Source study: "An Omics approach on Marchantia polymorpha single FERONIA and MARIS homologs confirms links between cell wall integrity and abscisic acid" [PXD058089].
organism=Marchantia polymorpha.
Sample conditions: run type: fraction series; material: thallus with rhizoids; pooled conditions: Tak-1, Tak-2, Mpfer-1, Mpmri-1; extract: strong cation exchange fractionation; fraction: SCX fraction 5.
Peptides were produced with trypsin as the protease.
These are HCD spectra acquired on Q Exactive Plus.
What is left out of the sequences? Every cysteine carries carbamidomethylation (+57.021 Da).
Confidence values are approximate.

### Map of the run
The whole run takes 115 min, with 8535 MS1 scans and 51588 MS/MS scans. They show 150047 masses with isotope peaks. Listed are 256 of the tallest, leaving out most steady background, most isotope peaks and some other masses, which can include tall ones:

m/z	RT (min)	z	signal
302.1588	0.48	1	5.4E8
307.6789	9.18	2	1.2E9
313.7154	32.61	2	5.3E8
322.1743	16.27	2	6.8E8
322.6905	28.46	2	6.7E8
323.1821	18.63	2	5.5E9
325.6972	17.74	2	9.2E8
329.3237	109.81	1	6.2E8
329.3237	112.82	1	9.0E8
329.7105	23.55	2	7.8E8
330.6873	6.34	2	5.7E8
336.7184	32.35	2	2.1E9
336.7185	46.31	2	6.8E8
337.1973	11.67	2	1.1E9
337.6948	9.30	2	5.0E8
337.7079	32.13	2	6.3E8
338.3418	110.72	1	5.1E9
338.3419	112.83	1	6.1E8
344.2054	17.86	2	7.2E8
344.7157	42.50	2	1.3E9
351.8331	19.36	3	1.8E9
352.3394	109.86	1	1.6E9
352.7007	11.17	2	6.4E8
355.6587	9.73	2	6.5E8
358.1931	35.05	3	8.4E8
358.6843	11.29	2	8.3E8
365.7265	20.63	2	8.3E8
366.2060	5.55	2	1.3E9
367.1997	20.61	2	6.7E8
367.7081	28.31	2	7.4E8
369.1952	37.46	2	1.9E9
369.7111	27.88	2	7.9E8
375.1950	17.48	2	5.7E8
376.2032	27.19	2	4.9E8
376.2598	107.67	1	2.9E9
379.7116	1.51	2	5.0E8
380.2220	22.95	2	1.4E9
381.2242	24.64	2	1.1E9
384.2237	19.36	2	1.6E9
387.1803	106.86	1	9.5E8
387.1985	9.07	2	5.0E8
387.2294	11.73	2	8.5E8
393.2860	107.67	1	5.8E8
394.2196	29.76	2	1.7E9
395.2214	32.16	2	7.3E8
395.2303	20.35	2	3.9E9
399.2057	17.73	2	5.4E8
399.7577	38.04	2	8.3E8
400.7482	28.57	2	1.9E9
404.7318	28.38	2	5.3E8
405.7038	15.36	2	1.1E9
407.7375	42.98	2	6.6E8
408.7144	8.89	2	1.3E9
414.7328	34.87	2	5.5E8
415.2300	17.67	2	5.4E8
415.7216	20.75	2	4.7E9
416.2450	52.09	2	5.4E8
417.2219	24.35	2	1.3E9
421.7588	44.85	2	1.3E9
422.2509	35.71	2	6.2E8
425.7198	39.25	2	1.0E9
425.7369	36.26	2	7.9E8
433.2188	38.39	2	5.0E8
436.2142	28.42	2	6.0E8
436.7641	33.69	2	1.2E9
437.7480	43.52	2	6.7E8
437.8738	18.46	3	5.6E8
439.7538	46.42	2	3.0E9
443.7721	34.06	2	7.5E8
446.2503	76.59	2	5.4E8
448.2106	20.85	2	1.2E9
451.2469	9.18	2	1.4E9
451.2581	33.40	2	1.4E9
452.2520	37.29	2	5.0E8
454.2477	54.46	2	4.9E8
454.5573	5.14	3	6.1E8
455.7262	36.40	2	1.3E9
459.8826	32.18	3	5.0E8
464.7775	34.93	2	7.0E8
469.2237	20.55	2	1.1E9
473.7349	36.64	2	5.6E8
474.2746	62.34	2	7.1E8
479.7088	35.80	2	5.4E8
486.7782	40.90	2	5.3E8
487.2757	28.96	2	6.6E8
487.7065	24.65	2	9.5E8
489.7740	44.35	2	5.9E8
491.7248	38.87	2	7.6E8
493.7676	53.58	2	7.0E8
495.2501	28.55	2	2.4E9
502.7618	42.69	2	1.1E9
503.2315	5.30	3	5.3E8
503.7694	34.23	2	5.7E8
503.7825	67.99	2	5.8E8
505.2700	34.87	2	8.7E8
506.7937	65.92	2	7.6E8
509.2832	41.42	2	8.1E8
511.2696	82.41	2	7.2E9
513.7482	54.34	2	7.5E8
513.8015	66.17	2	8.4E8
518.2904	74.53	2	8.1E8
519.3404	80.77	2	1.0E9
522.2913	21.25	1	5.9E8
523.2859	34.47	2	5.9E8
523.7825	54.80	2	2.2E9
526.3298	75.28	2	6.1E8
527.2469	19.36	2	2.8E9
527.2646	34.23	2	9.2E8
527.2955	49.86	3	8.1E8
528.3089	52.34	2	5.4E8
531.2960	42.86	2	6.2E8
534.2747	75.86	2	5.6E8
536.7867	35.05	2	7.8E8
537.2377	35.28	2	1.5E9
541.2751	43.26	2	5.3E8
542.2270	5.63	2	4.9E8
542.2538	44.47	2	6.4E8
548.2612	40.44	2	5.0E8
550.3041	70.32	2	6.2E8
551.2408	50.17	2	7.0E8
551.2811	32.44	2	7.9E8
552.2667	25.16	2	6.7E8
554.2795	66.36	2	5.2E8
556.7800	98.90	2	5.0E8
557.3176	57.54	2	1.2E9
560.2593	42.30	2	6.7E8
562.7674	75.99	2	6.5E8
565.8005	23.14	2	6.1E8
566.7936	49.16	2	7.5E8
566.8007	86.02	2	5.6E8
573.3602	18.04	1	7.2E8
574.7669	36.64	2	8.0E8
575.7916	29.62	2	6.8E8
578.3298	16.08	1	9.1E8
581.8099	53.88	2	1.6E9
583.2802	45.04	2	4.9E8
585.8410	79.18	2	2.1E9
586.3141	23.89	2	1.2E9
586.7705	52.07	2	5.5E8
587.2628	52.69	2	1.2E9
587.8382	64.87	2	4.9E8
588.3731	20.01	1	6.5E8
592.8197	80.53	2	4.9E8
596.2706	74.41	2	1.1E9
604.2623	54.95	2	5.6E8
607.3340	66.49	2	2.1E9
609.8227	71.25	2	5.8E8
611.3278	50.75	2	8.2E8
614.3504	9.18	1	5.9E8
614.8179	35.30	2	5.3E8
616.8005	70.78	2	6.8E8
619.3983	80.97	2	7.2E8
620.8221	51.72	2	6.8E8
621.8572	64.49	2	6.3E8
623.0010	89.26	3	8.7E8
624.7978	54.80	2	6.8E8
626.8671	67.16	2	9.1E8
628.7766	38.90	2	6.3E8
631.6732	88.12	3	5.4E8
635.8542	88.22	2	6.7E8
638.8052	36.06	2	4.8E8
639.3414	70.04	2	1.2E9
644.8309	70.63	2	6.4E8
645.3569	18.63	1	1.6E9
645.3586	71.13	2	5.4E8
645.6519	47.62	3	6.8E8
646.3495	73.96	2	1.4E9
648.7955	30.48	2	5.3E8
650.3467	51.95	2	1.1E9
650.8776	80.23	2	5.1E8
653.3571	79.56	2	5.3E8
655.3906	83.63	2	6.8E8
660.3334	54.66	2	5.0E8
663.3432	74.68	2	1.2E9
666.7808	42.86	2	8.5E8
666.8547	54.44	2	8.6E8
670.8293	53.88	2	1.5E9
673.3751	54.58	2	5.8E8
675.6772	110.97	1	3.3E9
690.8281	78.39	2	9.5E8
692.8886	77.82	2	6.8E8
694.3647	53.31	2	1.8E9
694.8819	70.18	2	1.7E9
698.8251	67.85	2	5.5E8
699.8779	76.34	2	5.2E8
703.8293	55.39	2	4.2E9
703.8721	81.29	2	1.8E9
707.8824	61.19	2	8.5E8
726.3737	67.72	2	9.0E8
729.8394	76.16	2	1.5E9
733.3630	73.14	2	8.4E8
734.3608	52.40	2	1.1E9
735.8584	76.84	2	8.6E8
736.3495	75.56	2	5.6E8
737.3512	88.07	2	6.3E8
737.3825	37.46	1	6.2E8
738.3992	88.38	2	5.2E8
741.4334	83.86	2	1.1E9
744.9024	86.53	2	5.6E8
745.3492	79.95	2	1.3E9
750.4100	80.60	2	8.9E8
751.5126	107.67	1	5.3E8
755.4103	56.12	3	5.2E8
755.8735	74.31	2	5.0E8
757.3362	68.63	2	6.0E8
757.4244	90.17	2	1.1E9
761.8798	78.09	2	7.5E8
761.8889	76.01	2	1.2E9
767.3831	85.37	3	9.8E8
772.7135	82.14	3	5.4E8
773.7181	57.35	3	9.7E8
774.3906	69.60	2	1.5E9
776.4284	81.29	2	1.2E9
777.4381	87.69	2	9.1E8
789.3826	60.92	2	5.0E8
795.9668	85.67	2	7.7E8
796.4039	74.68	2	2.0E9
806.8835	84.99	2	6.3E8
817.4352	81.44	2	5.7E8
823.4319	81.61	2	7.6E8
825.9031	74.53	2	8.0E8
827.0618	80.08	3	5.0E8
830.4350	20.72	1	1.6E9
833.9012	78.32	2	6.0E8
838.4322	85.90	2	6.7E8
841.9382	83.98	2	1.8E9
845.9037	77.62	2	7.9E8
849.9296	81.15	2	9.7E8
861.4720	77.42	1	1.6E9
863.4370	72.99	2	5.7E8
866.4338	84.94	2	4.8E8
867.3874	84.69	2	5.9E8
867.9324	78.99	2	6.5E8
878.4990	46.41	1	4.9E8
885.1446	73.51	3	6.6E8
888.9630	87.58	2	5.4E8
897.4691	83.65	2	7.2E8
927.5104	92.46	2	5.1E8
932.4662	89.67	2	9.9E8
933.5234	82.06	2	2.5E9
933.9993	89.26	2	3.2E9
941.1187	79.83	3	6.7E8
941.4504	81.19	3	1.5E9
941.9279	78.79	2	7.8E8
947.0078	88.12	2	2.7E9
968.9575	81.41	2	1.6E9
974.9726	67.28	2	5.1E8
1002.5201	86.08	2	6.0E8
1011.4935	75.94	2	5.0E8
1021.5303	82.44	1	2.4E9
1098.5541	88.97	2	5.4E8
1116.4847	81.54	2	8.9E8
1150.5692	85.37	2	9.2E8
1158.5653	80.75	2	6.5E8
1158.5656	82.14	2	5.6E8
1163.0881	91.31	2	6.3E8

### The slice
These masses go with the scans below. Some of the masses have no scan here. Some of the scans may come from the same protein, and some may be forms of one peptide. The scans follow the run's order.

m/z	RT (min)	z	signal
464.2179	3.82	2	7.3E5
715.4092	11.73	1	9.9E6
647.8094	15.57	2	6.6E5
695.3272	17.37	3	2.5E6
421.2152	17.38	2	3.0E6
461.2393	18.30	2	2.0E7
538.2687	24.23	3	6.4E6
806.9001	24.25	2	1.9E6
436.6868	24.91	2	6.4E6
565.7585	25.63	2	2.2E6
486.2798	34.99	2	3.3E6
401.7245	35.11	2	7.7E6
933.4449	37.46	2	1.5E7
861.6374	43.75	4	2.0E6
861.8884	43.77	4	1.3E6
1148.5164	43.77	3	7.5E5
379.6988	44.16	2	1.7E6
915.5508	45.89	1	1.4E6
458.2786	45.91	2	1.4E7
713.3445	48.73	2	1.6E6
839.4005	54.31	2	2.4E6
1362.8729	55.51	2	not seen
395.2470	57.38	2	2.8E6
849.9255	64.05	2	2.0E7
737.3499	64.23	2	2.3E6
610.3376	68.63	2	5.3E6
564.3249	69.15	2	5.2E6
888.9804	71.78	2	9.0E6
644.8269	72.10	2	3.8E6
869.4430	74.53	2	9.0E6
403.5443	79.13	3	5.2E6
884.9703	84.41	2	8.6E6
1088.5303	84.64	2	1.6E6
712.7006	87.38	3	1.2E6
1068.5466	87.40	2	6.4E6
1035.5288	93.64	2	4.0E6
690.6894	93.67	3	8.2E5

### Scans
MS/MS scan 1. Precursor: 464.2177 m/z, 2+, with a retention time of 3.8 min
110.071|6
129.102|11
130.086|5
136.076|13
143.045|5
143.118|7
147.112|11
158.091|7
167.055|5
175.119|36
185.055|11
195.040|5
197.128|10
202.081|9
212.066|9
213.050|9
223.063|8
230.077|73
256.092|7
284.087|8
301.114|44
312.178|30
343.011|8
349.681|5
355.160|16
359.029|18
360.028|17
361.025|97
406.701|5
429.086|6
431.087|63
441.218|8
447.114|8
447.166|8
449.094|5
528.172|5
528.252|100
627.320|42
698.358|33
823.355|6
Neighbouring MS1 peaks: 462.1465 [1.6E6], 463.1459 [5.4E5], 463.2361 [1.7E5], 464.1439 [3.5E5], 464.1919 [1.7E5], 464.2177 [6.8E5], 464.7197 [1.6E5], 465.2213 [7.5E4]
Best match: DNAVSEHR
Confidence in the match: confident, 99%
Source protein: PPIase cyclophilin-type domain-containing protein (AXG93_1835s1010, A0A176VLT3)
Peaks accounted for:
- 110.071: immonium H
- 158.091: y1-NH3
- 175.119: y1
- 202.081: a2
- 212.066: b2-H2O
- 213.050: b2-NH3
- 230.077: b2
- 284.087: b3-NH3
- 301.114: b3
- 312.178: y2
- 349.681: y6^2
- 406.701: y7^2
- 441.218: y3
- 528.252: y4
- 627.320: y5
- 698.358: y6

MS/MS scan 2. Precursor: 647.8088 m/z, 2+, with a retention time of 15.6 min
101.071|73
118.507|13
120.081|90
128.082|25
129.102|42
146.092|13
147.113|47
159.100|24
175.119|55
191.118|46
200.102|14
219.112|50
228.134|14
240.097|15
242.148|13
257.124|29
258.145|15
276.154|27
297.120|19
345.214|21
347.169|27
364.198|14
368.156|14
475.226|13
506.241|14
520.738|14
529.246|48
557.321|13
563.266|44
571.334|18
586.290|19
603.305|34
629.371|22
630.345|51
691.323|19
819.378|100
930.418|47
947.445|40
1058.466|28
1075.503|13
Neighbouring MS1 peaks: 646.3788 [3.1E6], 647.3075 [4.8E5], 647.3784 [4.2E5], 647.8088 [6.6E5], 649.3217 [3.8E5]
Best match: FAQQGAQGTEEK via the M+1 peak
Confidence in the match: confident, 99%
Source protein: Tetraspanin-18 (Mp_4g20500, A0AAF6BBZ7)
Peaks accounted for:
- 101.071: immonium Q
- 120.081: immonium F
- 129.102: y1-H2O
- 147.113: y1
- 191.118: a2
- 200.102: AQ internal
- 219.112: b2
- 257.124: QQ internal
- 258.145: y2-H2O
- 276.154: y2
- 347.169: b3
- 475.226: b4
- 506.241: y4
- 529.246: y10-H2O^2
- 563.266: y5
- 691.323: y6
- 819.378: y8
- 930.418: y9-NH3
- 947.445: y9
- 1058.466: y10-NH3
- 1075.503: y10

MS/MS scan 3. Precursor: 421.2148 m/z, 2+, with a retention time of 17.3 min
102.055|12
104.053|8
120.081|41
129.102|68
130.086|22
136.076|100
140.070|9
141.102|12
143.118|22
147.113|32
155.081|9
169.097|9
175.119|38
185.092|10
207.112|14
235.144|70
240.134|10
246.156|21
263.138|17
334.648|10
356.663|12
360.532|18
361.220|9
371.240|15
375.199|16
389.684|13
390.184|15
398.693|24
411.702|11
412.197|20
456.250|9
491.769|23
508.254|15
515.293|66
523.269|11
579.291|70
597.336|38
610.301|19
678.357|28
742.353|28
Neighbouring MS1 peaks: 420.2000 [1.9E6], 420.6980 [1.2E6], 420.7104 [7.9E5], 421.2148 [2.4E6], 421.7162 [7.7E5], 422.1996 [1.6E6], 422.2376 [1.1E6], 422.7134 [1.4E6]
Best match: VYAM(+15.99)SVR
Confidence in the match: confident, 99%
Source protein: Uncharacterized protein (AXG93_374s1170, A0A176WHS5)
Peaks accounted for:
- 104.053: immonium M
- 136.076: immonium Y
- 175.119: y1
- 235.144: a2
- 263.138: b2
- 361.220: y3
- 508.254: y4
- 515.293: y5-CH4SO
- 579.291: y5
- 678.357: y6-CH4SO
- 742.353: y6

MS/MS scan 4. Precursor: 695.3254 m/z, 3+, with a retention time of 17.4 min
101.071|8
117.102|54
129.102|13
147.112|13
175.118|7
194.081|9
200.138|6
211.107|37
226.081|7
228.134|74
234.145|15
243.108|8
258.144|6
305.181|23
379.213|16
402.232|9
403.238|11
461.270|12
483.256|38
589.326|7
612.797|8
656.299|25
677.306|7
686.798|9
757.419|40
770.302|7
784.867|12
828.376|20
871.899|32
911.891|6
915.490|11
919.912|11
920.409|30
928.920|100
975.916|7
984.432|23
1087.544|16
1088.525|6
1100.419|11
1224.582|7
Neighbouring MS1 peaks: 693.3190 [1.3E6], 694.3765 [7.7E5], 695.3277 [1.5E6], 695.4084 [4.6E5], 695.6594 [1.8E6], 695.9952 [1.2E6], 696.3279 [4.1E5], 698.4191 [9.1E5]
Best match: VQNSSSQEHGDSAPAQGVASK
Confidence in the match: confident, 99%
Source protein: Uncharacterized protein (AXG93_2818s1330, A0A176VZ20)
Peaks accounted for:
- 101.071: immonium Q
- 129.102: y1-H2O
- 147.112: y1
- 200.138: a2
- 211.107: b2-NH3
- 228.134: b2
- 234.145: y2
- 243.108: QN internal
- 258.144: VAS internal
- 305.181: y3
- 379.213: y8^2
- 461.270: y5
- 589.326: y6
- 612.797: y13^2
- 757.419: y8
- 784.867: y16^2
- 828.376: y17^2
- 871.899: y18^2
- 915.490: y10
- 919.912: y19-H2O^2
- 920.409: y19-NH3^2
- 928.920: y19^2
- 984.432: y20-NH3^2
- 1087.544: y12

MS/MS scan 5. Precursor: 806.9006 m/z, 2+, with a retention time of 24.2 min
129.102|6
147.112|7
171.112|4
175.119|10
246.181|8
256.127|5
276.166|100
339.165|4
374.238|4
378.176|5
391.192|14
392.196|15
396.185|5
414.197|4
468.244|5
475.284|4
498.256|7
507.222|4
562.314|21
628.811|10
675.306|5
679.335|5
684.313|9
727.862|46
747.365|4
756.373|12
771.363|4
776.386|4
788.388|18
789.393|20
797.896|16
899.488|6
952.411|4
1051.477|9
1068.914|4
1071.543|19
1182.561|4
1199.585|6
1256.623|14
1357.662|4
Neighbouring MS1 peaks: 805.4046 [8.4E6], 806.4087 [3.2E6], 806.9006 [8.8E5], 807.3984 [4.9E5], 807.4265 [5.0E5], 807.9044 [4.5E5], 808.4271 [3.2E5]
Best match: TGPTGQGDTHVSTQVK
Confidence in the match: confident, 99%
Source protein: non-specific serine/threonine protein kinase (AXG93_4012s1270, A0A176VN33)
Peaks accounted for:
- 129.102: y1-H2O
- 147.112: y1
- 246.181: y2
- 256.127: b3
- 339.165: b4-H2O
- 374.238: y3
- 396.185: b5-H2O
- 414.197: b5
- 475.284: y4
- 562.314: y5
- 628.811: y12^2
- 675.306: b14-H2O^2
- 679.335: y13^2
- 684.313: b14^2
- 727.862: y14^2
- 747.365: y15-H2O^2
- 756.373: y15^2
- 797.896: p-H2O^2
- 899.488: y8
- 952.411: b10
- 1051.477: b11
- 1071.543: y10
- 1182.561: y11-NH3
- 1199.585: y11
- 1256.623: y12
- 1357.662: y13

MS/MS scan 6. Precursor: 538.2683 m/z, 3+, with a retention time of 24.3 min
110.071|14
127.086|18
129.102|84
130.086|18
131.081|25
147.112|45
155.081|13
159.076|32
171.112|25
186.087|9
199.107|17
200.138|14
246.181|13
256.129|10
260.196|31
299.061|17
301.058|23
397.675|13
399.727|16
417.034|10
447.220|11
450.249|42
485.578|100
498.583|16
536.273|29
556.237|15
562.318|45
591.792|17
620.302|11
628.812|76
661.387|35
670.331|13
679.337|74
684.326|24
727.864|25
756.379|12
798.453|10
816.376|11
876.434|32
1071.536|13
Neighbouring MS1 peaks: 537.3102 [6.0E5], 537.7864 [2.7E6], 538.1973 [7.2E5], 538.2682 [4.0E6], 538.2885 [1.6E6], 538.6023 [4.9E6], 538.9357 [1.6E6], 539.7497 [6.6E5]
Same neutral mass as scan 5, at another charge and at about the same time. The peaks in common include scan 5's y1, y2, y5, y10, y12^2, y13^2, y14^2 and y15^2.
Best match: TGPTGQGDTHVSTQVK
Confidence in the match: confident, 99%
Source protein: non-specific serine/threonine protein kinase (AXG93_4012s1270, A0A176VN33)
Peaks accounted for:
- 110.071: immonium H
- 127.086: GP-CO internal
- 129.102: y1-H2O
- 130.086: y1-NH3
- 131.081: a2
- 147.112: y1
- 155.081: GP internal
- 159.076: b2
- 171.112: PT-CO internal
- 186.087: GQ internal
- 199.107: PT internal
- 246.181: y2
- 256.129: b3
- 399.727: y7^2
- 450.249: y8^2
- 485.578: y14^3
- 536.273: y10^2
- 556.237: PTGQGD internal
- 562.318: y5
- 591.792: y11-NH3^2
- 620.302: y12-NH3^2
- 628.812: y12^2
- 661.387: y6
- 670.331: y13-H2O^2
- 679.337: y13^2
- 727.864: y14^2
- 756.379: y15^2
- 1071.536: y10

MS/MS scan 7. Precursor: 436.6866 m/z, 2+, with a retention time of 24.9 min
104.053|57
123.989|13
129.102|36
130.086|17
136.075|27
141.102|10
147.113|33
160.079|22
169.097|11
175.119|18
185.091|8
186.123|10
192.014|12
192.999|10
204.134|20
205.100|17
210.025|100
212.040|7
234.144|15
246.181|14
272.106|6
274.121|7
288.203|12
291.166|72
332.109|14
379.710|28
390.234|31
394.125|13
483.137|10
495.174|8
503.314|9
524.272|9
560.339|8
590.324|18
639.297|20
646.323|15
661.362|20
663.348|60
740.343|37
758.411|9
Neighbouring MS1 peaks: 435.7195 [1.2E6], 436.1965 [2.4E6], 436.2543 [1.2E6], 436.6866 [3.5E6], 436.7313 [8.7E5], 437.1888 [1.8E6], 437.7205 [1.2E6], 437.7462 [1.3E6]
Best match: not identified

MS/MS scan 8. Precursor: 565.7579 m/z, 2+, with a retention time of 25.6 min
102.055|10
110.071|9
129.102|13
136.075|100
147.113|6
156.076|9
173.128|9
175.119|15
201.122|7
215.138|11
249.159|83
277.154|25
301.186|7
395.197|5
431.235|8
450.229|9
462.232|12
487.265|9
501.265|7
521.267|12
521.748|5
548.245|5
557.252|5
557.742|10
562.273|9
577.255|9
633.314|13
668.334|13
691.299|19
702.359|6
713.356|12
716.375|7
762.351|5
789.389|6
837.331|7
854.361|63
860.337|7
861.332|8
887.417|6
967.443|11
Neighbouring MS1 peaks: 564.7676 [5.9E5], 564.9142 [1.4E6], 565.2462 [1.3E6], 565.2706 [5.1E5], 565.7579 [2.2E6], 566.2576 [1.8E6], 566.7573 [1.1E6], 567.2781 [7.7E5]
Best match: YLYNDSNNK
Confidence in the match: confident, 99%
Source protein: CCZ1/INTU/HSP4 first Longin domain-containing protein (Mp_6g12850, A0AAF6BRF3)
Peaks accounted for:
- 129.102: y1-H2O
- 136.075: immonium Y
- 147.113: y1
- 249.159: a2
- 277.154: b2
- 462.232: y4
- 577.255: y5
- 691.299: y6
- 837.331: y7-NH3
- 854.361: y7
- 967.443: y8
Probably co-isolated: DTRQEDDAEAMQQR [z=3] - y1 175.119, y3 431.235, y4 562.273, y5 633.314, y6 762.351, b7 860.337

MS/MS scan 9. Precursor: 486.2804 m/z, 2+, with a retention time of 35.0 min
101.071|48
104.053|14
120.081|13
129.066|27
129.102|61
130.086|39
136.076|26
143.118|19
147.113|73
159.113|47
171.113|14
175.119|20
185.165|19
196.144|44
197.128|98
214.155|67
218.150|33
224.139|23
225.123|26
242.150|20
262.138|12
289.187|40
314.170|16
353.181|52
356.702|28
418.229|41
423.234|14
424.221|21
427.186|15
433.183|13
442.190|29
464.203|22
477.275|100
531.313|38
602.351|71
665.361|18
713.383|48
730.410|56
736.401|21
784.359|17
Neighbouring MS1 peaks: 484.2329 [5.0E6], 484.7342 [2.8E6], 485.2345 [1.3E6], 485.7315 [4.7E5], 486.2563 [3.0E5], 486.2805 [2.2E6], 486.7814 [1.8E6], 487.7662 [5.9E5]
Best match: QIQALEAAK
Confidence in the match: confident, 99%
Source protein: Uncharacterized protein (AXG93_2818s1330, A0A176VZ20)
Peaks accounted for:
- 101.071: a1
- 129.102: y1-H2O
- 130.086: y1-NH3
- 147.113: y1
- 214.155: a2
- 218.150: y2
- 224.139: b2-H2O
- 225.123: b2-NH3
- 242.150: b2
- 289.187: y3
- 314.170: ALE internal
- 353.181: b3-NH3
- 356.702: y7-H2O^2
- 418.229: y4
- 423.234: b4-H2O
- 424.221: b4-NH3
- 477.275: p-H2O^2
- 531.313: y5
- 602.351: y6
- 665.361: b6-H2O
- 713.383: y7-NH3
- 730.410: y7
- 736.401: b7-H2O

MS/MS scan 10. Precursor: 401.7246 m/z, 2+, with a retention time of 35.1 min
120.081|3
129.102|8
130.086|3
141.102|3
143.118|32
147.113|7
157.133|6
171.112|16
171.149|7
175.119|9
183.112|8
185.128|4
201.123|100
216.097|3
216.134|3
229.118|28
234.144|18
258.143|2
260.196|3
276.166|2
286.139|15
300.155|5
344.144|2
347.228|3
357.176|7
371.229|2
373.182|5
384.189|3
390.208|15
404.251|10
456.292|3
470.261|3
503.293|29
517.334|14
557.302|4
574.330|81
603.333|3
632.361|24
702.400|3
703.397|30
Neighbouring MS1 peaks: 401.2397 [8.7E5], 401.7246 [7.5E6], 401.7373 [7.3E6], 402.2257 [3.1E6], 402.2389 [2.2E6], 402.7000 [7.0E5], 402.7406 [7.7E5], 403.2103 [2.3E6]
Best match: DLALNTR
Confidence in the match: fairly confident, 85%
Source protein: C2H2-type domain-containing protein (AXG93_1440s1350, A0A176W225)
Peaks accounted for:
- 157.133: LA-CO internal
- 175.119: y1
- 185.128: LA internal
- 201.123: a2
- 216.097: NT internal
- 229.118: b2
- 276.166: y2
- 300.155: b3
- 373.182: y3-NH3
- 390.208: y3
- 503.293: y4
- 557.302: y5-NH3
- 574.330: y5

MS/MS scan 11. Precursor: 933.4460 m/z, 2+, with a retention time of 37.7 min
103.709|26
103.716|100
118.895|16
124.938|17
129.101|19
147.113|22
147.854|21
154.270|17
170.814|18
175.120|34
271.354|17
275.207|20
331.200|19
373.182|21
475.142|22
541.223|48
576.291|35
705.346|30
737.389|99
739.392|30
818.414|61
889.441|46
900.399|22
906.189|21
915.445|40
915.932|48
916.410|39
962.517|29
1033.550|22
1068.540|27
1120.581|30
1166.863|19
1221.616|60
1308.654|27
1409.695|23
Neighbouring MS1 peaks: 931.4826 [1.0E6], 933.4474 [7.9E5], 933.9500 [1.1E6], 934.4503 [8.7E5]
Best match: no reliable match

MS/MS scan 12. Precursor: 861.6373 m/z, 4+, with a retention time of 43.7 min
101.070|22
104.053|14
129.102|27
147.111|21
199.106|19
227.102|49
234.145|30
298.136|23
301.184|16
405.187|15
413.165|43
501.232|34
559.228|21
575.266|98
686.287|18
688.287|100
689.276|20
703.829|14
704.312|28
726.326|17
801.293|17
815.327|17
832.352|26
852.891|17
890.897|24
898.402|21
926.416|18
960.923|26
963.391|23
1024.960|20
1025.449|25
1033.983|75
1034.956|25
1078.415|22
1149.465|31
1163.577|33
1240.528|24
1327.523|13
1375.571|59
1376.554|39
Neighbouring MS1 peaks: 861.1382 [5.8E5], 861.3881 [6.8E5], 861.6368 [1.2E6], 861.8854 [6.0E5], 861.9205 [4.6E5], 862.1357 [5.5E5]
Best match: KNEEPQTAGENEKPVEASQPEADMQEPEDSK via the M+2 peak
Confidence in the match: fairly confident, 90%
Source protein: Uncharacterized protein (AXG93_2818s1330, A0A176VZ20)
Peaks accounted for:
- 101.070: immonium Q
- 104.053: immonium M
- 129.102: y1-H2O
- 147.111: y1
- 199.106: EP-CO internal
- 227.102: EP internal
- 234.145: y2
- 405.187: b7-H2O^2
- 413.165: PEAD internal
- 501.232: b4
- 575.266: y5
- 686.287: y6-H2O
- 688.287: y12^2
- 704.312: y6
- 815.327: y7-NH3
- 832.352: y7
- 963.391: y8
- 1024.960: b19-H2O^2
- 1033.983: b19^2
- 1078.415: y9
- 1149.465: y10
- 1375.571: y12

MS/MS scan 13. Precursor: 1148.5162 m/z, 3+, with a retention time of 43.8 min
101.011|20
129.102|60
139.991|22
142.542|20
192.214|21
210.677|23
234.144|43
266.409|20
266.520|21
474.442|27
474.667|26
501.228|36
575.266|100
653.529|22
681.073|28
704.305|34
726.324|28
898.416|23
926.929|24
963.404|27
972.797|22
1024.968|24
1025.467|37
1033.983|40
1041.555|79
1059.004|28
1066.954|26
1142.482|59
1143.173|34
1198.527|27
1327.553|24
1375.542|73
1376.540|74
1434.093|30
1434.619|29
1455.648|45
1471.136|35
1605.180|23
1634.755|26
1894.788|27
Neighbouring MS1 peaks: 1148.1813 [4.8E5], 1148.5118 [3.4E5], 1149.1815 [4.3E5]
Best match: KNEEPQTAGENEKPVEASQPEADMQEPEDSK via the M+2 peak
Confidence in the match: fairly confident, 90%
Source protein: Uncharacterized protein (AXG93_2818s1330, A0A176VZ20)
Peaks accounted for:
- 129.102: y1-H2O
- 234.144: y2
- 501.228: b4
- 575.266: y5
- 704.305: y6
- 726.324: b6
- 898.416: b8
- 963.404: y8
- 1024.968: b19-H2O^2
- 1025.467: b19-NH3^2
- 1033.983: b19^2
- 1198.527: b11
- 1327.553: b12
- 1375.542: y12
- 1376.540: y12 M+1
- 1455.648: b13
- 1471.136: y27^2
- 1634.755: b15-NH3

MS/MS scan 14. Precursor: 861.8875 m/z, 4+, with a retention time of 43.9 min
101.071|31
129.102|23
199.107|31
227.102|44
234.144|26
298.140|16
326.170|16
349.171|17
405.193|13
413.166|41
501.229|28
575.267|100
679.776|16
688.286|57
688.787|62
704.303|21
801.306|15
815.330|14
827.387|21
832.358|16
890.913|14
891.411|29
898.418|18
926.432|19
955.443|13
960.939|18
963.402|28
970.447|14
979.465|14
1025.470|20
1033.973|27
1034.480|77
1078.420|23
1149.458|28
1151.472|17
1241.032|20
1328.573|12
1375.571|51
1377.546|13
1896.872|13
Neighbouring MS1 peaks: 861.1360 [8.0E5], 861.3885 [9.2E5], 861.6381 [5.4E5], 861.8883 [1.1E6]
Best match: KNEEPQTAGENEKPVEASQPEADMQEPEDSK via the M+3 peak
Confidence in the match: fairly confident, 90%
Source protein: Uncharacterized protein (AXG93_2818s1330, A0A176VZ20)
Peaks accounted for:
- 101.071: immonium Q
- 129.102: y1-H2O
- 199.107: EP-CO internal
- 227.102: EP internal
- 234.144: y2
- 298.140: PEA internal
- 326.170: PVE internal
- 349.171: y3
- 405.193: b7-H2O^2
- 413.166: PEAD internal
- 501.229: b4
- 575.267: y5
- 679.776: y12-NH3^2
- 688.286: y12^2
- 688.787: y12^2 M+1
- 704.303: y6
- 815.330: y7-NH3
- 827.387: b7
- 832.358: y7
- 890.913: b16^2
- 891.411: b16^2 M+1
- 898.418: b8
- 926.432: b17^2
- 955.443: b9
- 960.939: b18-H2O^2
- 963.402: y8
- 1025.470: b19-NH3^2
- 1033.973: b19^2
- 1034.480: b19^2 M+1
- 1078.420: y9
- 1149.458: y10
- 1375.571: y12

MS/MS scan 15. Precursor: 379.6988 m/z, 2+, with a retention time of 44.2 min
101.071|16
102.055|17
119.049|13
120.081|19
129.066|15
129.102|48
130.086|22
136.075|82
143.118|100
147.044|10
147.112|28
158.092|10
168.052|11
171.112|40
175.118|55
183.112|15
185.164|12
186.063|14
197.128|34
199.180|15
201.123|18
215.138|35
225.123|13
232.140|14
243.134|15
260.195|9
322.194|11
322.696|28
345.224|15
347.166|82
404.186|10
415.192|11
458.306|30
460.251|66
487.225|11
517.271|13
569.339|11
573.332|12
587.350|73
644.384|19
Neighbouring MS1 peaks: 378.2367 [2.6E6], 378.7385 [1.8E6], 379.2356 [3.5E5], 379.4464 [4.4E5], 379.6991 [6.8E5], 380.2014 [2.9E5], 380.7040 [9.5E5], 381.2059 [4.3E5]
Best match: TPRGDGR
Confidence in the match: tentative, 50%
Alternative assignments: TPRDGGR - doubtful, 15%
More than one sequence is compatible with the scan.
Source protein: Uncharacterized protein (AXG93_939s1400, A0A176VL53), if the peptide is right
Fragments explained for the leading candidate:
- 158.092: y1-NH3
- 171.112: a2
- 175.118: y1
- 232.140: y2
- 347.166: y3
- 404.186: y4

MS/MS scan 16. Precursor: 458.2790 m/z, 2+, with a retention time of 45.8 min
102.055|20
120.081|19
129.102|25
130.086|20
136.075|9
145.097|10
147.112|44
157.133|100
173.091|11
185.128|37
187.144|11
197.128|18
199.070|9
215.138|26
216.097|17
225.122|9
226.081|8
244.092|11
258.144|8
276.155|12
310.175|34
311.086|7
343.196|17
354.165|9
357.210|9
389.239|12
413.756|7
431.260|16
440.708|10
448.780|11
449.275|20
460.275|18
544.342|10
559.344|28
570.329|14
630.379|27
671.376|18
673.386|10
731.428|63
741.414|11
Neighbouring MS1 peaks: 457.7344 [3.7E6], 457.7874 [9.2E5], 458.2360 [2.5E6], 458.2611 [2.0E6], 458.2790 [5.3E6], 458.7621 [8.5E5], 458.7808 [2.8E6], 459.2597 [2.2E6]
Best match: ALTAVAIEK
Confidence in the match: confident, 99%
Source protein: C2H2-type domain-containing protein (AXG93_1440s1350, A0A176W225)
Peaks accounted for:
- 102.055: immonium E
- 129.102: y1-H2O
- 130.086: y1-NH3
- 145.097: TA-CO internal
- 147.112: y1
- 157.133: a2
- 173.091: TA internal
- 185.128: b2
- 187.144: LT-CO internal
- 197.128: LT-H2O internal
- 215.138: LT internal
- 258.144: y2-H2O
- 276.155: y2
- 343.196: TAVA internal
- 357.210: b4
- 389.239: y3
- 413.756: y8-H2O^2
- 449.275: p-H2O^2
- 460.275: y4
- 559.344: y5
- 630.379: y6
- 731.428: y7

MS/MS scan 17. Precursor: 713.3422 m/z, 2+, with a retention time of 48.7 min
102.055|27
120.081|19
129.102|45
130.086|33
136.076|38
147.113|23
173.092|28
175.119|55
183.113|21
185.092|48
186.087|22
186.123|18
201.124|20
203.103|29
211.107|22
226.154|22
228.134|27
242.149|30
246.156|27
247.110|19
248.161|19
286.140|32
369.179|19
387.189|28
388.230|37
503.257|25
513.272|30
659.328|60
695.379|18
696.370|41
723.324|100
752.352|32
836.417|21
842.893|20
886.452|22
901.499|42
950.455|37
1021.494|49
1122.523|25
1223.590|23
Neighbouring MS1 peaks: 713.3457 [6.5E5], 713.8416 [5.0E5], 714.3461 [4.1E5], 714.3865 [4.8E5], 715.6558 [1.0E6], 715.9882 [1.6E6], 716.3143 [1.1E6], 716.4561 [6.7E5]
Best match: TTTTANLGM(+15.99)CLAR
Confidence in the match: confident, 99%
Source protein: CobQ/CobB/MinD/ParA nucleotide binding domain-containing protein (AXG93_4363s1030, A0A176W2N6)
Peaks accounted for:
- 175.119: y1
- 185.092: b2-H2O
- 203.103: b2
- 246.156: y2
- 286.140: b3-H2O
- 387.189: b4-H2O
- 659.328: y6-CH4SO
- 723.324: y6
- 836.417: y7
- 886.452: y8-CH4SO
- 950.455: y8
- 1021.494: y9
- 1223.590: y11

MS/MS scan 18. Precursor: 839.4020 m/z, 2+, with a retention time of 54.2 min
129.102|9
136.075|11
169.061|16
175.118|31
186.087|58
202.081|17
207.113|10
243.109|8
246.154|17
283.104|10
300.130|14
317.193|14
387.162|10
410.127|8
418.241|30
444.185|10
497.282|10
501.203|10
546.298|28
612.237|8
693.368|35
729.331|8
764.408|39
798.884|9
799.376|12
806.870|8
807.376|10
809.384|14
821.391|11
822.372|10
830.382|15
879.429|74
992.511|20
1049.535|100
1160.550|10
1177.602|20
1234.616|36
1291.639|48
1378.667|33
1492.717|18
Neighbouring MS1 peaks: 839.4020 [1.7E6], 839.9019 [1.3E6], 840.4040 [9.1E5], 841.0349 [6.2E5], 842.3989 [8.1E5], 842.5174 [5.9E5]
Best match: GQNSGGQGLDAFQTAAR
Confidence in the match: confident, 99%
Source protein: Uncharacterized protein (AXG93_2818s1330, A0A176VZ20)
Peaks accounted for:
- 169.061: b2-NH3
- 175.118: y1
- 186.087: b2
- 202.081: NS internal
- 243.109: QN internal
- 246.154: y2
- 283.104: b3-NH3
- 300.130: b3
- 317.193: y3
- 387.162: b4
- 418.241: y4
- 444.185: b5
- 501.203: b6
- 546.298: y5
- 612.237: b7-NH3
- 693.368: y6
- 764.408: y7
- 799.376: b9
- 879.429: y8
- 992.511: y9
- 1049.535: y10
- 1177.602: y11
- 1234.616: y12
- 1291.639: y13
- 1378.667: y14
- 1492.717: y15

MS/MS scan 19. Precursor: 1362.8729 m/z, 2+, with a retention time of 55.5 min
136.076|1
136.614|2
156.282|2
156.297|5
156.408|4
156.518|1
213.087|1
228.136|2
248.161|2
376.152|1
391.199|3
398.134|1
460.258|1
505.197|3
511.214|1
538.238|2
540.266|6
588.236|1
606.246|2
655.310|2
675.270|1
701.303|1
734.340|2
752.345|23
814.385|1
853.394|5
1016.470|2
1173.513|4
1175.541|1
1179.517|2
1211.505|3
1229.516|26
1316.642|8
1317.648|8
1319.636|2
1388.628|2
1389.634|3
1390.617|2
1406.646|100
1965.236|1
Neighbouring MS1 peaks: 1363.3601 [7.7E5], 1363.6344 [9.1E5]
Best match: no confident match

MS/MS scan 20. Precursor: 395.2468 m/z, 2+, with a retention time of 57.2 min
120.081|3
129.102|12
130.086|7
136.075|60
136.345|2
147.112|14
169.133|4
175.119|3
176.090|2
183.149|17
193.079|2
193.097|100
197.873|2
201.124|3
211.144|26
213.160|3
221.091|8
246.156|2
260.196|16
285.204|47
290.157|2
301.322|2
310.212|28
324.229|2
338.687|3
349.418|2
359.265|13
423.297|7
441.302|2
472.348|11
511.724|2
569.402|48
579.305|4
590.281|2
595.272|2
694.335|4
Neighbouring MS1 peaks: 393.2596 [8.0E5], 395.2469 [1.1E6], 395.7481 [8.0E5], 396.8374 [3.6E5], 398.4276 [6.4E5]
Best match: GYPLVLK
Confidence in the match: confident, 98%
Source protein: CobQ/CobB/MinD/ParA nucleotide binding domain-containing protein (AXG93_4363s1030, A0A176W2N6)
Peaks accounted for:
- 129.102: y1-H2O
- 130.086: y1-NH3
- 136.075: immonium Y
- 147.112: y1
- 183.149: PL-CO internal
- 193.097: a2
- 211.144: PL internal
- 213.160: LV internal
- 221.091: b2
- 260.196: y2
- 285.204: y5^2
- 310.212: PLV internal
- 359.265: y3
- 423.297: PLVL internal
- 472.348: y4
- 569.402: y5

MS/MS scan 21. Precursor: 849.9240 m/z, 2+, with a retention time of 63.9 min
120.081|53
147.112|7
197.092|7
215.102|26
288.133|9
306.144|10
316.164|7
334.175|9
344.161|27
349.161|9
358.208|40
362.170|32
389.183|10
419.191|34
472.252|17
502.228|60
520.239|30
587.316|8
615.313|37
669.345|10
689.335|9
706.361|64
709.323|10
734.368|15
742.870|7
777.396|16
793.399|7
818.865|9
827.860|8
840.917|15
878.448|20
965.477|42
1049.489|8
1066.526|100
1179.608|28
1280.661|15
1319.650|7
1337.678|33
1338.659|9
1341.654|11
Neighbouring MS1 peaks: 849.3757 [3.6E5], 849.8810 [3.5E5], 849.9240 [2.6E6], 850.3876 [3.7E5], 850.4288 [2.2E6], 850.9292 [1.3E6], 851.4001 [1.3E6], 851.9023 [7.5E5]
Best match: (+42.01)-ATFGTITSTAPHNPNK
Confidence in the match: confident, 99%
Source protein: Uncharacterized protein (AXG93_374s1170, A0A176WHS5)
Peaks accounted for:
- 120.081: immonium F
- 147.112: y1
- 197.092: b2-H2O
- 215.102: b2
- 288.133: TFG-H2O internal
- 306.144: TFG internal
- 334.175: a3
- 344.161: b3-H2O
- 349.161: PHN internal
- 358.208: y3
- 362.170: b3
- 419.191: b4
- 472.252: y4
- 502.228: b5-H2O
- 520.239: b5
- 615.313: b6-H2O
- 669.345: y13^2
- 689.335: y6-NH3
- 706.361: y6
- 734.368: b7
- 742.870: y14^2
- 777.396: y7
- 793.399: y15^2
- 840.917: p-H2O^2
- 878.448: y8
- 965.477: y9
- 1049.489: y10-NH3
- 1066.526: y10
- 1179.608: y11
- 1280.661: y12
- 1337.678: y13

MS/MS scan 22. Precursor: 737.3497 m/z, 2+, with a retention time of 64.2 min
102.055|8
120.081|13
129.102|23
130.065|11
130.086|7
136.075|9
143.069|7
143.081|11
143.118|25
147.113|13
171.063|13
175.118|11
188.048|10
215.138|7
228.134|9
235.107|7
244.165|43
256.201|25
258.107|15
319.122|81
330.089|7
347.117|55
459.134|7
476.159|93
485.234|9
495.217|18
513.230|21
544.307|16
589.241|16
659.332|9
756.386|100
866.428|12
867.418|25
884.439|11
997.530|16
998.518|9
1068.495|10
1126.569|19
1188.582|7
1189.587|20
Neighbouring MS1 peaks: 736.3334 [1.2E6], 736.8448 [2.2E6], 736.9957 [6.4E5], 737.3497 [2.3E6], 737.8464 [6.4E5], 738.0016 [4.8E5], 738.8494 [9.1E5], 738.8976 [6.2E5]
Best match: CWEIQPN(+0.98)GGSVPK via the M+1 peak
Confidence in the match: fairly confident, 90%
Source protein: Uncharacterized protein (AXG93_374s1170, A0A176WHS5)
Peaks accounted for:
- 102.055: immonium E
- 129.102: y1-H2O
- 130.086: y1-NH3
- 147.113: y1
- 244.165: y2
- 319.122: a2
- 347.117: b2
- 476.159: b3
- 513.230: PN(+0.98)GGSV internal
- 544.307: y6
- 589.241: b4
- 659.332: y7
- 756.386: y8
- 866.428: y9-H2O
- 867.418: y9-NH3
- 884.439: y9
- 997.530: y10
- 1126.569: y11

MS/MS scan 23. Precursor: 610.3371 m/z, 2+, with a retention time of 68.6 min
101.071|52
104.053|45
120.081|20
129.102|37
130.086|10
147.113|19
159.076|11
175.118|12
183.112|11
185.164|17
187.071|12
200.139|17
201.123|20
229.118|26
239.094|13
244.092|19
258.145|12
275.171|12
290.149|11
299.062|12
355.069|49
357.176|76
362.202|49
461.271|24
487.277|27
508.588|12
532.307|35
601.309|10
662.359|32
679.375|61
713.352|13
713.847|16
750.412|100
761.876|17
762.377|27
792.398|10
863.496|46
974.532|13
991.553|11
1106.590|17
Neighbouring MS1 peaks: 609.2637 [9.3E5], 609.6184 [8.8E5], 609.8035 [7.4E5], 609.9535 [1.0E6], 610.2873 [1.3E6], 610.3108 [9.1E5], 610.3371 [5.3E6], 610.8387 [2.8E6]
Best match: LDQLAFAVSQK
Confidence in the match: confident, 99%
Source protein: C2H2-type domain-containing protein (AXG93_1440s1350, A0A176W225)
Peaks accounted for:
- 101.071: immonium Q
- 120.081: immonium F
- 129.102: y1-H2O
- 130.086: y1-NH3
- 147.113: y1
- 201.123: a2
- 229.118: b2
- 244.092: DQ internal
- 258.145: y2-NH3
- 275.171: y2
- 290.149: AFA internal
- 357.176: b3
- 362.202: y3
- 461.271: y4
- 487.277: y9-H2O^2
- 532.307: y5
- 679.375: y6
- 750.412: y7
- 863.496: y8
- 974.532: y9-NH3
- 991.553: y9
- 1106.590: y10

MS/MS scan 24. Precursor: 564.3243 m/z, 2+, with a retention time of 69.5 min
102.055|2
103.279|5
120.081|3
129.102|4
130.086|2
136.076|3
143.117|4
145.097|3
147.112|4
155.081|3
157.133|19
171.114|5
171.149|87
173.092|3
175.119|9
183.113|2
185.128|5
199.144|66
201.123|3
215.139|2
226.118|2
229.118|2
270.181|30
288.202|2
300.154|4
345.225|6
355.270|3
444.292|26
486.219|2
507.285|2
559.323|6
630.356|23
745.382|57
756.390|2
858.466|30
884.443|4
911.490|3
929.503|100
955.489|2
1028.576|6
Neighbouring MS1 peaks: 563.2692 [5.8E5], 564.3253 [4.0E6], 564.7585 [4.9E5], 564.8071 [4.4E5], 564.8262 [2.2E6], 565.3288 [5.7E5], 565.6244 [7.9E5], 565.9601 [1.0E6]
Best match: VVAIDADVGLR
Confidence in the match: confident, 99%
Source protein: CobQ/CobB/MinD/ParA nucleotide binding domain-containing protein (AXG93_4363s1030, A0A176W2N6)
Peaks accounted for:
- 143.117: VA-CO internal
- 157.133: AI-CO internal
- 171.114: VA internal
- 171.149: a2
- 175.119: y1
- 185.128: AI internal
- 199.144: b2
- 201.123: ID-CO internal
- 229.118: ID internal
- 270.181: b3
- 288.202: y2
- 300.154: AID internal
- 345.225: y3
- 444.292: y4
- 559.323: y5
- 630.356: y6
- 745.382: y7
- 858.466: y8
- 911.490: y9-H2O
- 929.503: y9
- 1028.576: y10

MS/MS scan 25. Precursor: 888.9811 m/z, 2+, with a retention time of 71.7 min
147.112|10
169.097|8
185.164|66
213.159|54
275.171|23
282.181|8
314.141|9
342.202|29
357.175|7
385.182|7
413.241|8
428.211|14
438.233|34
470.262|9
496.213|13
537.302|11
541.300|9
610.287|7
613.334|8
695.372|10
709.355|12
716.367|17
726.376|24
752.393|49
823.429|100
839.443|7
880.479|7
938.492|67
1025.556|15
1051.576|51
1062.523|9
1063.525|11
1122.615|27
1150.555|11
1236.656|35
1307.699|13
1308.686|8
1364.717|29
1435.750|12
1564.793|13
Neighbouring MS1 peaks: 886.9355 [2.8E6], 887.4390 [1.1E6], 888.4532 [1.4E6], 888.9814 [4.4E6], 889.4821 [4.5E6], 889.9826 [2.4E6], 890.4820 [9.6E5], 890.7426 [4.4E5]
Best match: unassigned

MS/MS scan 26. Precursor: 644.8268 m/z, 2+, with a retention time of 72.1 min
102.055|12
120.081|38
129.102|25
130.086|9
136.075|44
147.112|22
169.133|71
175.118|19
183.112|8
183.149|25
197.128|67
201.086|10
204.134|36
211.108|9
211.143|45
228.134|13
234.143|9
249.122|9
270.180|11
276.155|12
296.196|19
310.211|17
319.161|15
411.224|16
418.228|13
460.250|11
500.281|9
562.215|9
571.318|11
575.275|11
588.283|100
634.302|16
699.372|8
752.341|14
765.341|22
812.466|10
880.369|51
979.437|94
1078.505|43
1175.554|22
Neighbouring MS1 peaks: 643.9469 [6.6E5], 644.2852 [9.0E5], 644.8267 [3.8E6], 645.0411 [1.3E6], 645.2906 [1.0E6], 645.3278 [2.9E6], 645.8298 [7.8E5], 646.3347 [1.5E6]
Best match: IPVVDMSEVDGK
Confidence in the match: confident, 99%
Source protein: Fe2OG dioxygenase domain-containing protein (AXG93_1130s1130, A0A176VG69)
Peaks accounted for:
- 102.055: immonium E
- 129.102: y1-H2O
- 130.086: y1-NH3
- 147.112: y1
- 169.133: PV-CO internal
- 183.149: a2
- 197.128: PV internal
- 204.134: y2
- 211.143: b2
- 296.196: PVV internal
- 310.211: b3
- 319.161: y3
- 411.224: PVVD internal
- 418.228: y4
- 588.283: y11^2
- 634.302: y6
- 765.341: y7
- 880.369: y8
- 979.437: y9
- 1078.505: y10
- 1175.554: y11

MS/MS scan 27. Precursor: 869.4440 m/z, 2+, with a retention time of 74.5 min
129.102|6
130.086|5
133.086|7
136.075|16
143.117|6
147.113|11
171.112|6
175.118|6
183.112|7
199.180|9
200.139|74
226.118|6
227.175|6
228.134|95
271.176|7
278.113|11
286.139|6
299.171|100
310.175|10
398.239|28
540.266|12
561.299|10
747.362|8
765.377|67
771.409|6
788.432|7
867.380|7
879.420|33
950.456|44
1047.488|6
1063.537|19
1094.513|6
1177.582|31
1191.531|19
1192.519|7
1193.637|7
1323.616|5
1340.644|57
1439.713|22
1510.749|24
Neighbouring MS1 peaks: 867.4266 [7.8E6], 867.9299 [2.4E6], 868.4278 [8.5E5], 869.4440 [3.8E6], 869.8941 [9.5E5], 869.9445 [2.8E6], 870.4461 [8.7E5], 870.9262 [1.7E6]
Best match: NIAVYNLANPQTEYK
Confidence in the match: confident, 99%
Source protein: Uncharacterized protein (AXG93_374s1170, A0A176WHS5)
Peaks accounted for:
- 129.102: y1-H2O
- 130.086: y1-NH3
- 136.075: immonium Y
- 143.117: AV-CO internal
- 147.113: y1
- 171.112: AV internal
- 200.139: a2
- 226.118: PQ internal
- 228.134: b2
- 271.176: a3
- 278.113: YN internal
- 299.171: b3
- 310.175: y2
- 398.239: b4
- 540.266: y4
- 561.299: b5
- 747.362: y6-H2O
- 765.377: y6
- 771.409: b7-NH3
- 788.432: b7
- 879.420: y7
- 950.456: y8
- 1063.537: y9
- 1177.582: y10
- 1323.616: y11-NH3
- 1340.644: y11
- 1439.713: y12
- 1510.749: y13

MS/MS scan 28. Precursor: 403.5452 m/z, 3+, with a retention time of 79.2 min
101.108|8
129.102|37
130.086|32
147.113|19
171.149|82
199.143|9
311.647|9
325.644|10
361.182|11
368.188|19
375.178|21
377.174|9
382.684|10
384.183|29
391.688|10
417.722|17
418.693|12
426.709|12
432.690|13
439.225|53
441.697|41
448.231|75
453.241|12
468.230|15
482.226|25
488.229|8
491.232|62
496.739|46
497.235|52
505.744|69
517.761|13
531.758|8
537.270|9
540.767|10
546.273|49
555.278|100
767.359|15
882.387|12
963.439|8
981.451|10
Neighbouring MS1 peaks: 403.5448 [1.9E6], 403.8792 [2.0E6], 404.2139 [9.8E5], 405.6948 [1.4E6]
Best match: VVDLYQRCR
Confidence in the match: fairly confident, 90%
Source protein: F-box associated domain-containing protein (AXG93_4010s1060, A0A176VH65)
Peaks accounted for:
- 171.149: a2
- 199.143: b2
- 391.688: y5^2
- 448.231: y6^2
- 496.739: y7-H2O^2
- 497.235: y7-NH3^2
- 505.744: y7^2
- 517.761: b8^2
- 546.273: y8-H2O^2
- 555.278: y8^2

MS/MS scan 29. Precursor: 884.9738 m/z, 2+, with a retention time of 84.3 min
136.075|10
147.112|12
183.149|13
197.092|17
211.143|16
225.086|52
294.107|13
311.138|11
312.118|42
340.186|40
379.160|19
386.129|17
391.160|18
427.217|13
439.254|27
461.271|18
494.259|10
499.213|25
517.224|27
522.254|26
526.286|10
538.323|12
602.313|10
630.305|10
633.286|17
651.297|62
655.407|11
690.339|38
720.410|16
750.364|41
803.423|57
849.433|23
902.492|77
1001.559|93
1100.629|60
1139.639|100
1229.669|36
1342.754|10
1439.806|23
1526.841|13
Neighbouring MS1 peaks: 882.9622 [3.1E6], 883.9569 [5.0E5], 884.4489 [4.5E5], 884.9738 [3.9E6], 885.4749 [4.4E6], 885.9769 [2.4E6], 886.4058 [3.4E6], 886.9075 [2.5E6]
Best match: SGGSDLIPNLQGQLLEK
Confidence in the match: tentative, 60%
Source protein: CCZ1/INTU/HSP4 first Longin domain-containing protein (Mp_6g12850, A0AAF6BRF3), if the peptide is right
Peaks accounted for:
- 147.112: y1
- 386.129: b5-H2O
- 499.213: b6-H2O
- 517.224: b6
- 602.313: a7
- 630.305: b7
- 1139.639: y10

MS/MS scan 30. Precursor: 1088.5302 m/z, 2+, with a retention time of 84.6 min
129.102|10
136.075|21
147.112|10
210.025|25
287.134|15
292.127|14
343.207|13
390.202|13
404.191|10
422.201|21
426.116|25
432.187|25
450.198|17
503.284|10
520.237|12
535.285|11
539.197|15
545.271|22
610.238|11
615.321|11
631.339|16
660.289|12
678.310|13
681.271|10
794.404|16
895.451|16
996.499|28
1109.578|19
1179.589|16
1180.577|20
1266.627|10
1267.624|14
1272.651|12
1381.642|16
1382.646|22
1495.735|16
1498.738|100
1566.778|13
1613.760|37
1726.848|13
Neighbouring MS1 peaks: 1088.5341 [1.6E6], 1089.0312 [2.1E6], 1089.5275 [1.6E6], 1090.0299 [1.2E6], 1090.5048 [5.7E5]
Best match: GTAGYLDPEYLTTYQLNEK
Confidence in the match: confident, 99%
Source protein: non-specific serine/threonine protein kinase (AXG93_4012s1270, A0A176VN33)
Peaks accounted for:
- 129.102: y1-H2O
- 136.075: immonium Y
- 147.112: y1
- 287.134: b4
- 292.127: YQ internal
- 390.202: y3
- 422.201: a5
- 432.187: b5-H2O
- 450.198: b5
- 503.284: y4
- 545.271: b6-H2O
- 631.339: y5
- 678.310: b7
- 794.404: y6
- 895.451: y7
- 996.499: y8
- 1109.578: y9
- 1272.651: y10
- 1382.646: b13
- 1498.738: y12
- 1613.760: y13
- 1726.848: y14

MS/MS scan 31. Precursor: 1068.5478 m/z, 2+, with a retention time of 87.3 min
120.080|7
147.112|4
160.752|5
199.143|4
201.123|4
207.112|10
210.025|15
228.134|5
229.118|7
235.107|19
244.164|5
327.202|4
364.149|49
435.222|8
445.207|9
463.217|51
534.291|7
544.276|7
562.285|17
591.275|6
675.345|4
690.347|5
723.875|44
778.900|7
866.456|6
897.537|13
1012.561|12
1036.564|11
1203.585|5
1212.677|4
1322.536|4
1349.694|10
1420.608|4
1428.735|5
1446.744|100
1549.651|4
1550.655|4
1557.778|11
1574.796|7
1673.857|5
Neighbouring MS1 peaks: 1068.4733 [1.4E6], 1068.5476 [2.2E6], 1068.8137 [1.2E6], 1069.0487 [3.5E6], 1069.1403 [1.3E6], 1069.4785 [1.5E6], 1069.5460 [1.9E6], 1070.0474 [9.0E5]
Best match: SFEVVQPPTDGISSLTFSPK
Confidence in the match: confident, 99%
Source protein: Uncharacterized protein (AXG93_374s1170, A0A176WHS5)
Peaks accounted for:
- 120.080: immonium F
- 147.112: y1
- 199.143: VV internal
- 201.123: IS internal
- 207.112: a2
- 228.134: VQ internal
- 229.118: EV internal
- 235.107: b2
- 244.164: y2
- 327.202: VVQ internal
- 364.149: b3
- 435.222: a4
- 445.207: b4-H2O
- 463.217: b4
- 534.291: a5
- 544.276: b5-H2O
- 562.285: b5
- 675.345: y13^2
- 690.347: b6
- 723.875: y14^2
- 778.900: y15-H2O^2
- 866.456: y8
- 1036.564: y10
- 1349.694: y13
- 1428.735: y14-H2O
- 1446.744: y14
- 1557.778: b15
- 1574.796: y15
- 1673.857: y16

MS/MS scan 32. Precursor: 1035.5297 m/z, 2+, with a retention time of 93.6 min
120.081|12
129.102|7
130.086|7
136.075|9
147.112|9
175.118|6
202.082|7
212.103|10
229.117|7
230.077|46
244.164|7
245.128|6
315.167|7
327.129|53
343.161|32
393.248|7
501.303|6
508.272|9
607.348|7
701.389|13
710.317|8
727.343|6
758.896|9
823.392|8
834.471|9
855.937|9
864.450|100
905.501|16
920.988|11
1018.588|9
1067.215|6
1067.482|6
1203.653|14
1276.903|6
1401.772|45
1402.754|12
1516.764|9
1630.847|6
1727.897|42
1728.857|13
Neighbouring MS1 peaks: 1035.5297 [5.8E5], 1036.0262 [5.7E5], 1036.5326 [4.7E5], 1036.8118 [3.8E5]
Best match: NDIPNDPTGQLANIVDFVK
Confidence in the match: confident, 99%
Source protein: Tetraspanin-18 (Mp_4g20500, A0AAF6BBZ7)
Peaks accounted for:
- 120.081: immonium F
- 129.102: y1-H2O
- 130.086: y1-NH3
- 147.112: y1
- 202.082: a2
- 212.103: PN internal
- 229.117: DI internal
- 230.077: b2
- 315.167: a3
- 327.129: PND internal
- 343.161: b3
- 393.248: y3
- 508.272: y4
- 607.348: y5
- 701.389: y13^2
- 758.896: y14^2
- 834.471: y7
- 855.937: y16-NH3^2
- 864.450: y16^2
- 905.501: y8
- 920.988: y17^2
- 1018.588: y9
- 1203.653: y11
- 1401.772: y13
- 1630.847: y15
- 1727.897: y16

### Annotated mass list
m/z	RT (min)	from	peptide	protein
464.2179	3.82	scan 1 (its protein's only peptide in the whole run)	DNAVSEHR	PPIase cyclophilin-type domain-containing protein (A0A176VLT3) (rests on one peptide)
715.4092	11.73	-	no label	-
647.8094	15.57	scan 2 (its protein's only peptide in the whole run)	FAQQGAQGTEEK via the M+1 peak	Tetraspanin-18 (A0AAF6BBZ7) (rests on one peptide)
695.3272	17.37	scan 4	VQNSSSQEHGDSAPAQGVASK	Uncharacterized protein (A0A176VZ20)
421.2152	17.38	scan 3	VYAM(+15.99)SVR	Uncharacterized protein (A0A176WHS5)
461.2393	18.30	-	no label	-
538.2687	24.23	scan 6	TGPTGQGDTHVSTQVK	non-specific serine/threonine protein kinase (A0A176VN33)
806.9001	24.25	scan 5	TGPTGQGDTHVSTQVK	non-specific serine/threonine protein kinase (A0A176VN33)
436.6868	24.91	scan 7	no label	-
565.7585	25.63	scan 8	YLYNDSNNK	CCZ1/INTU/HSP4 first Longin domain-containing protein (A0AAF6BRF3)
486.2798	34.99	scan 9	QIQALEAAK	Uncharacterized protein (A0A176VZ20)
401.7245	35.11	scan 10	DLALNTR	C2H2-type domain-containing protein (A0A176W225)
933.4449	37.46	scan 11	no label	-
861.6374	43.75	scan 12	KNEEPQTAGENEKPVEASQPEADMQEPEDSK via the M+2 peak	Uncharacterized protein (A0A176VZ20)
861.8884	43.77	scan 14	KNEEPQTAGENEKPVEASQPEADMQEPEDSK via the M+3 peak	Uncharacterized protein (A0A176VZ20)
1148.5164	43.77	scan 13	KNEEPQTAGENEKPVEASQPEADMQEPEDSK via the M+2 peak	Uncharacterized protein (A0A176VZ20)
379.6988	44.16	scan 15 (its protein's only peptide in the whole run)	TPRGDGR (only a guess)	Uncharacterized protein (A0A176VL53), if the peptide is right (rests on one peptide)
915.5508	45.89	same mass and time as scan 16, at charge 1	ALTAVAIEK	C2H2-type domain-containing protein (A0A176W225)
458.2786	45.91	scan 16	ALTAVAIEK	C2H2-type domain-containing protein (A0A176W225)
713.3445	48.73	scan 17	TTTTANLGM(+15.99)CLAR	CobQ/CobB/MinD/ParA nucleotide binding domain-containing protein (A0A176W2N6)
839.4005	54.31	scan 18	GQNSGGQGLDAFQTAAR	Uncharacterized protein (A0A176VZ20)
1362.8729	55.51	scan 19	no label	-
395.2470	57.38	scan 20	GYPLVLK	CobQ/CobB/MinD/ParA nucleotide binding domain-containing protein (A0A176W2N6)
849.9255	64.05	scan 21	(+42.01)-ATFGTITSTAPHNPNK	Uncharacterized protein (A0A176WHS5)
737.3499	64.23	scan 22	CWEIQPN(+0.98)GGSVPK via the M+1 peak	Uncharacterized protein (A0A176WHS5)
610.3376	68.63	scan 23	LDQLAFAVSQK	C2H2-type domain-containing protein (A0A176W225)
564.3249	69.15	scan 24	VVAIDADVGLR	CobQ/CobB/MinD/ParA nucleotide binding domain-containing protein (A0A176W2N6)
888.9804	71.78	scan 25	no label	-
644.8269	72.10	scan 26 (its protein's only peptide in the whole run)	IPVVDMSEVDGK	Fe2OG dioxygenase domain-containing protein (A0A176VG69) (rests on one peptide)
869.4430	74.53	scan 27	NIAVYNLANPQTEYK	Uncharacterized protein (A0A176WHS5)
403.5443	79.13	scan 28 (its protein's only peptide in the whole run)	VVDLYQRCR	F-box associated domain-containing protein (A0A176VH65) (rests on one peptide)
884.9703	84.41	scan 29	SGGSDLIPNLQGQLLEK (uncertain)	CCZ1/INTU/HSP4 first Longin domain-containing protein (A0AAF6BRF3), if the peptide is right
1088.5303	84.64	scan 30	GTAGYLDPEYLTTYQLNEK	non-specific serine/threonine protein kinase (A0A176VN33)
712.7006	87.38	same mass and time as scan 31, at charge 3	SFEVVQPPTDGISSLTFSPK	Uncharacterized protein (A0A176WHS5)
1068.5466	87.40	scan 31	SFEVVQPPTDGISSLTFSPK	Uncharacterized protein (A0A176WHS5)
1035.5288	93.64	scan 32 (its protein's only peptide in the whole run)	NDIPNDPTGQLANIVDFVK	Tetraspanin-18 (A0AAF6BBZ7) (rests on one peptide)
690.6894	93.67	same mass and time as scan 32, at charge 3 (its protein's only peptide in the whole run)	NDIPNDPTGQLANIVDFVK	Tetraspanin-18 (A0AAF6BBZ7) (rests on one peptide)

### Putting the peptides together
- Scans 2 and 32: 2 peptides of Tetraspanin-18 (Mp_4g20500, A0AAF6BBZ7). These scans cover residues 171-189 and 297-308 of its 316 residues.
- Scans 3, 21, 22, 27 and 31: 5 peptides of Uncharacterized protein (AXG93_374s1170, A0A176WHS5). These scans cover residues 2-37, 52-64, 156-162 and 174-188 of its 347 residues.
- Scans 4, 9, 12, 13, 14 and 18: 4 peptides of Uncharacterized protein (AXG93_2818s1330, A0A176VZ20). These scans cover residues 61-112, 146-154 and 235-251 of its 399 residues.
- Scans 5, 6 and 30: 2 peptides of non-specific serine/threonine protein kinase (AXG93_4012s1270, A0A176VN33). These scans cover residues 407-441 of its 706 residues.
- Scans 10, 16 and 23: 3 peptides of C2H2-type domain-containing protein (AXG93_1440s1350, A0A176W225). These scans cover residues 248-254, 280-288 and 402-412 of its 430 residues.
- Scans 17, 20 and 24: 3 peptides of CobQ/CobB/MinD/ParA nucleotide binding domain-containing protein (AXG93_4363s1030, A0A176W2N6). These scans cover residues 175-187, 192-202 and 379-385 of its 428 residues.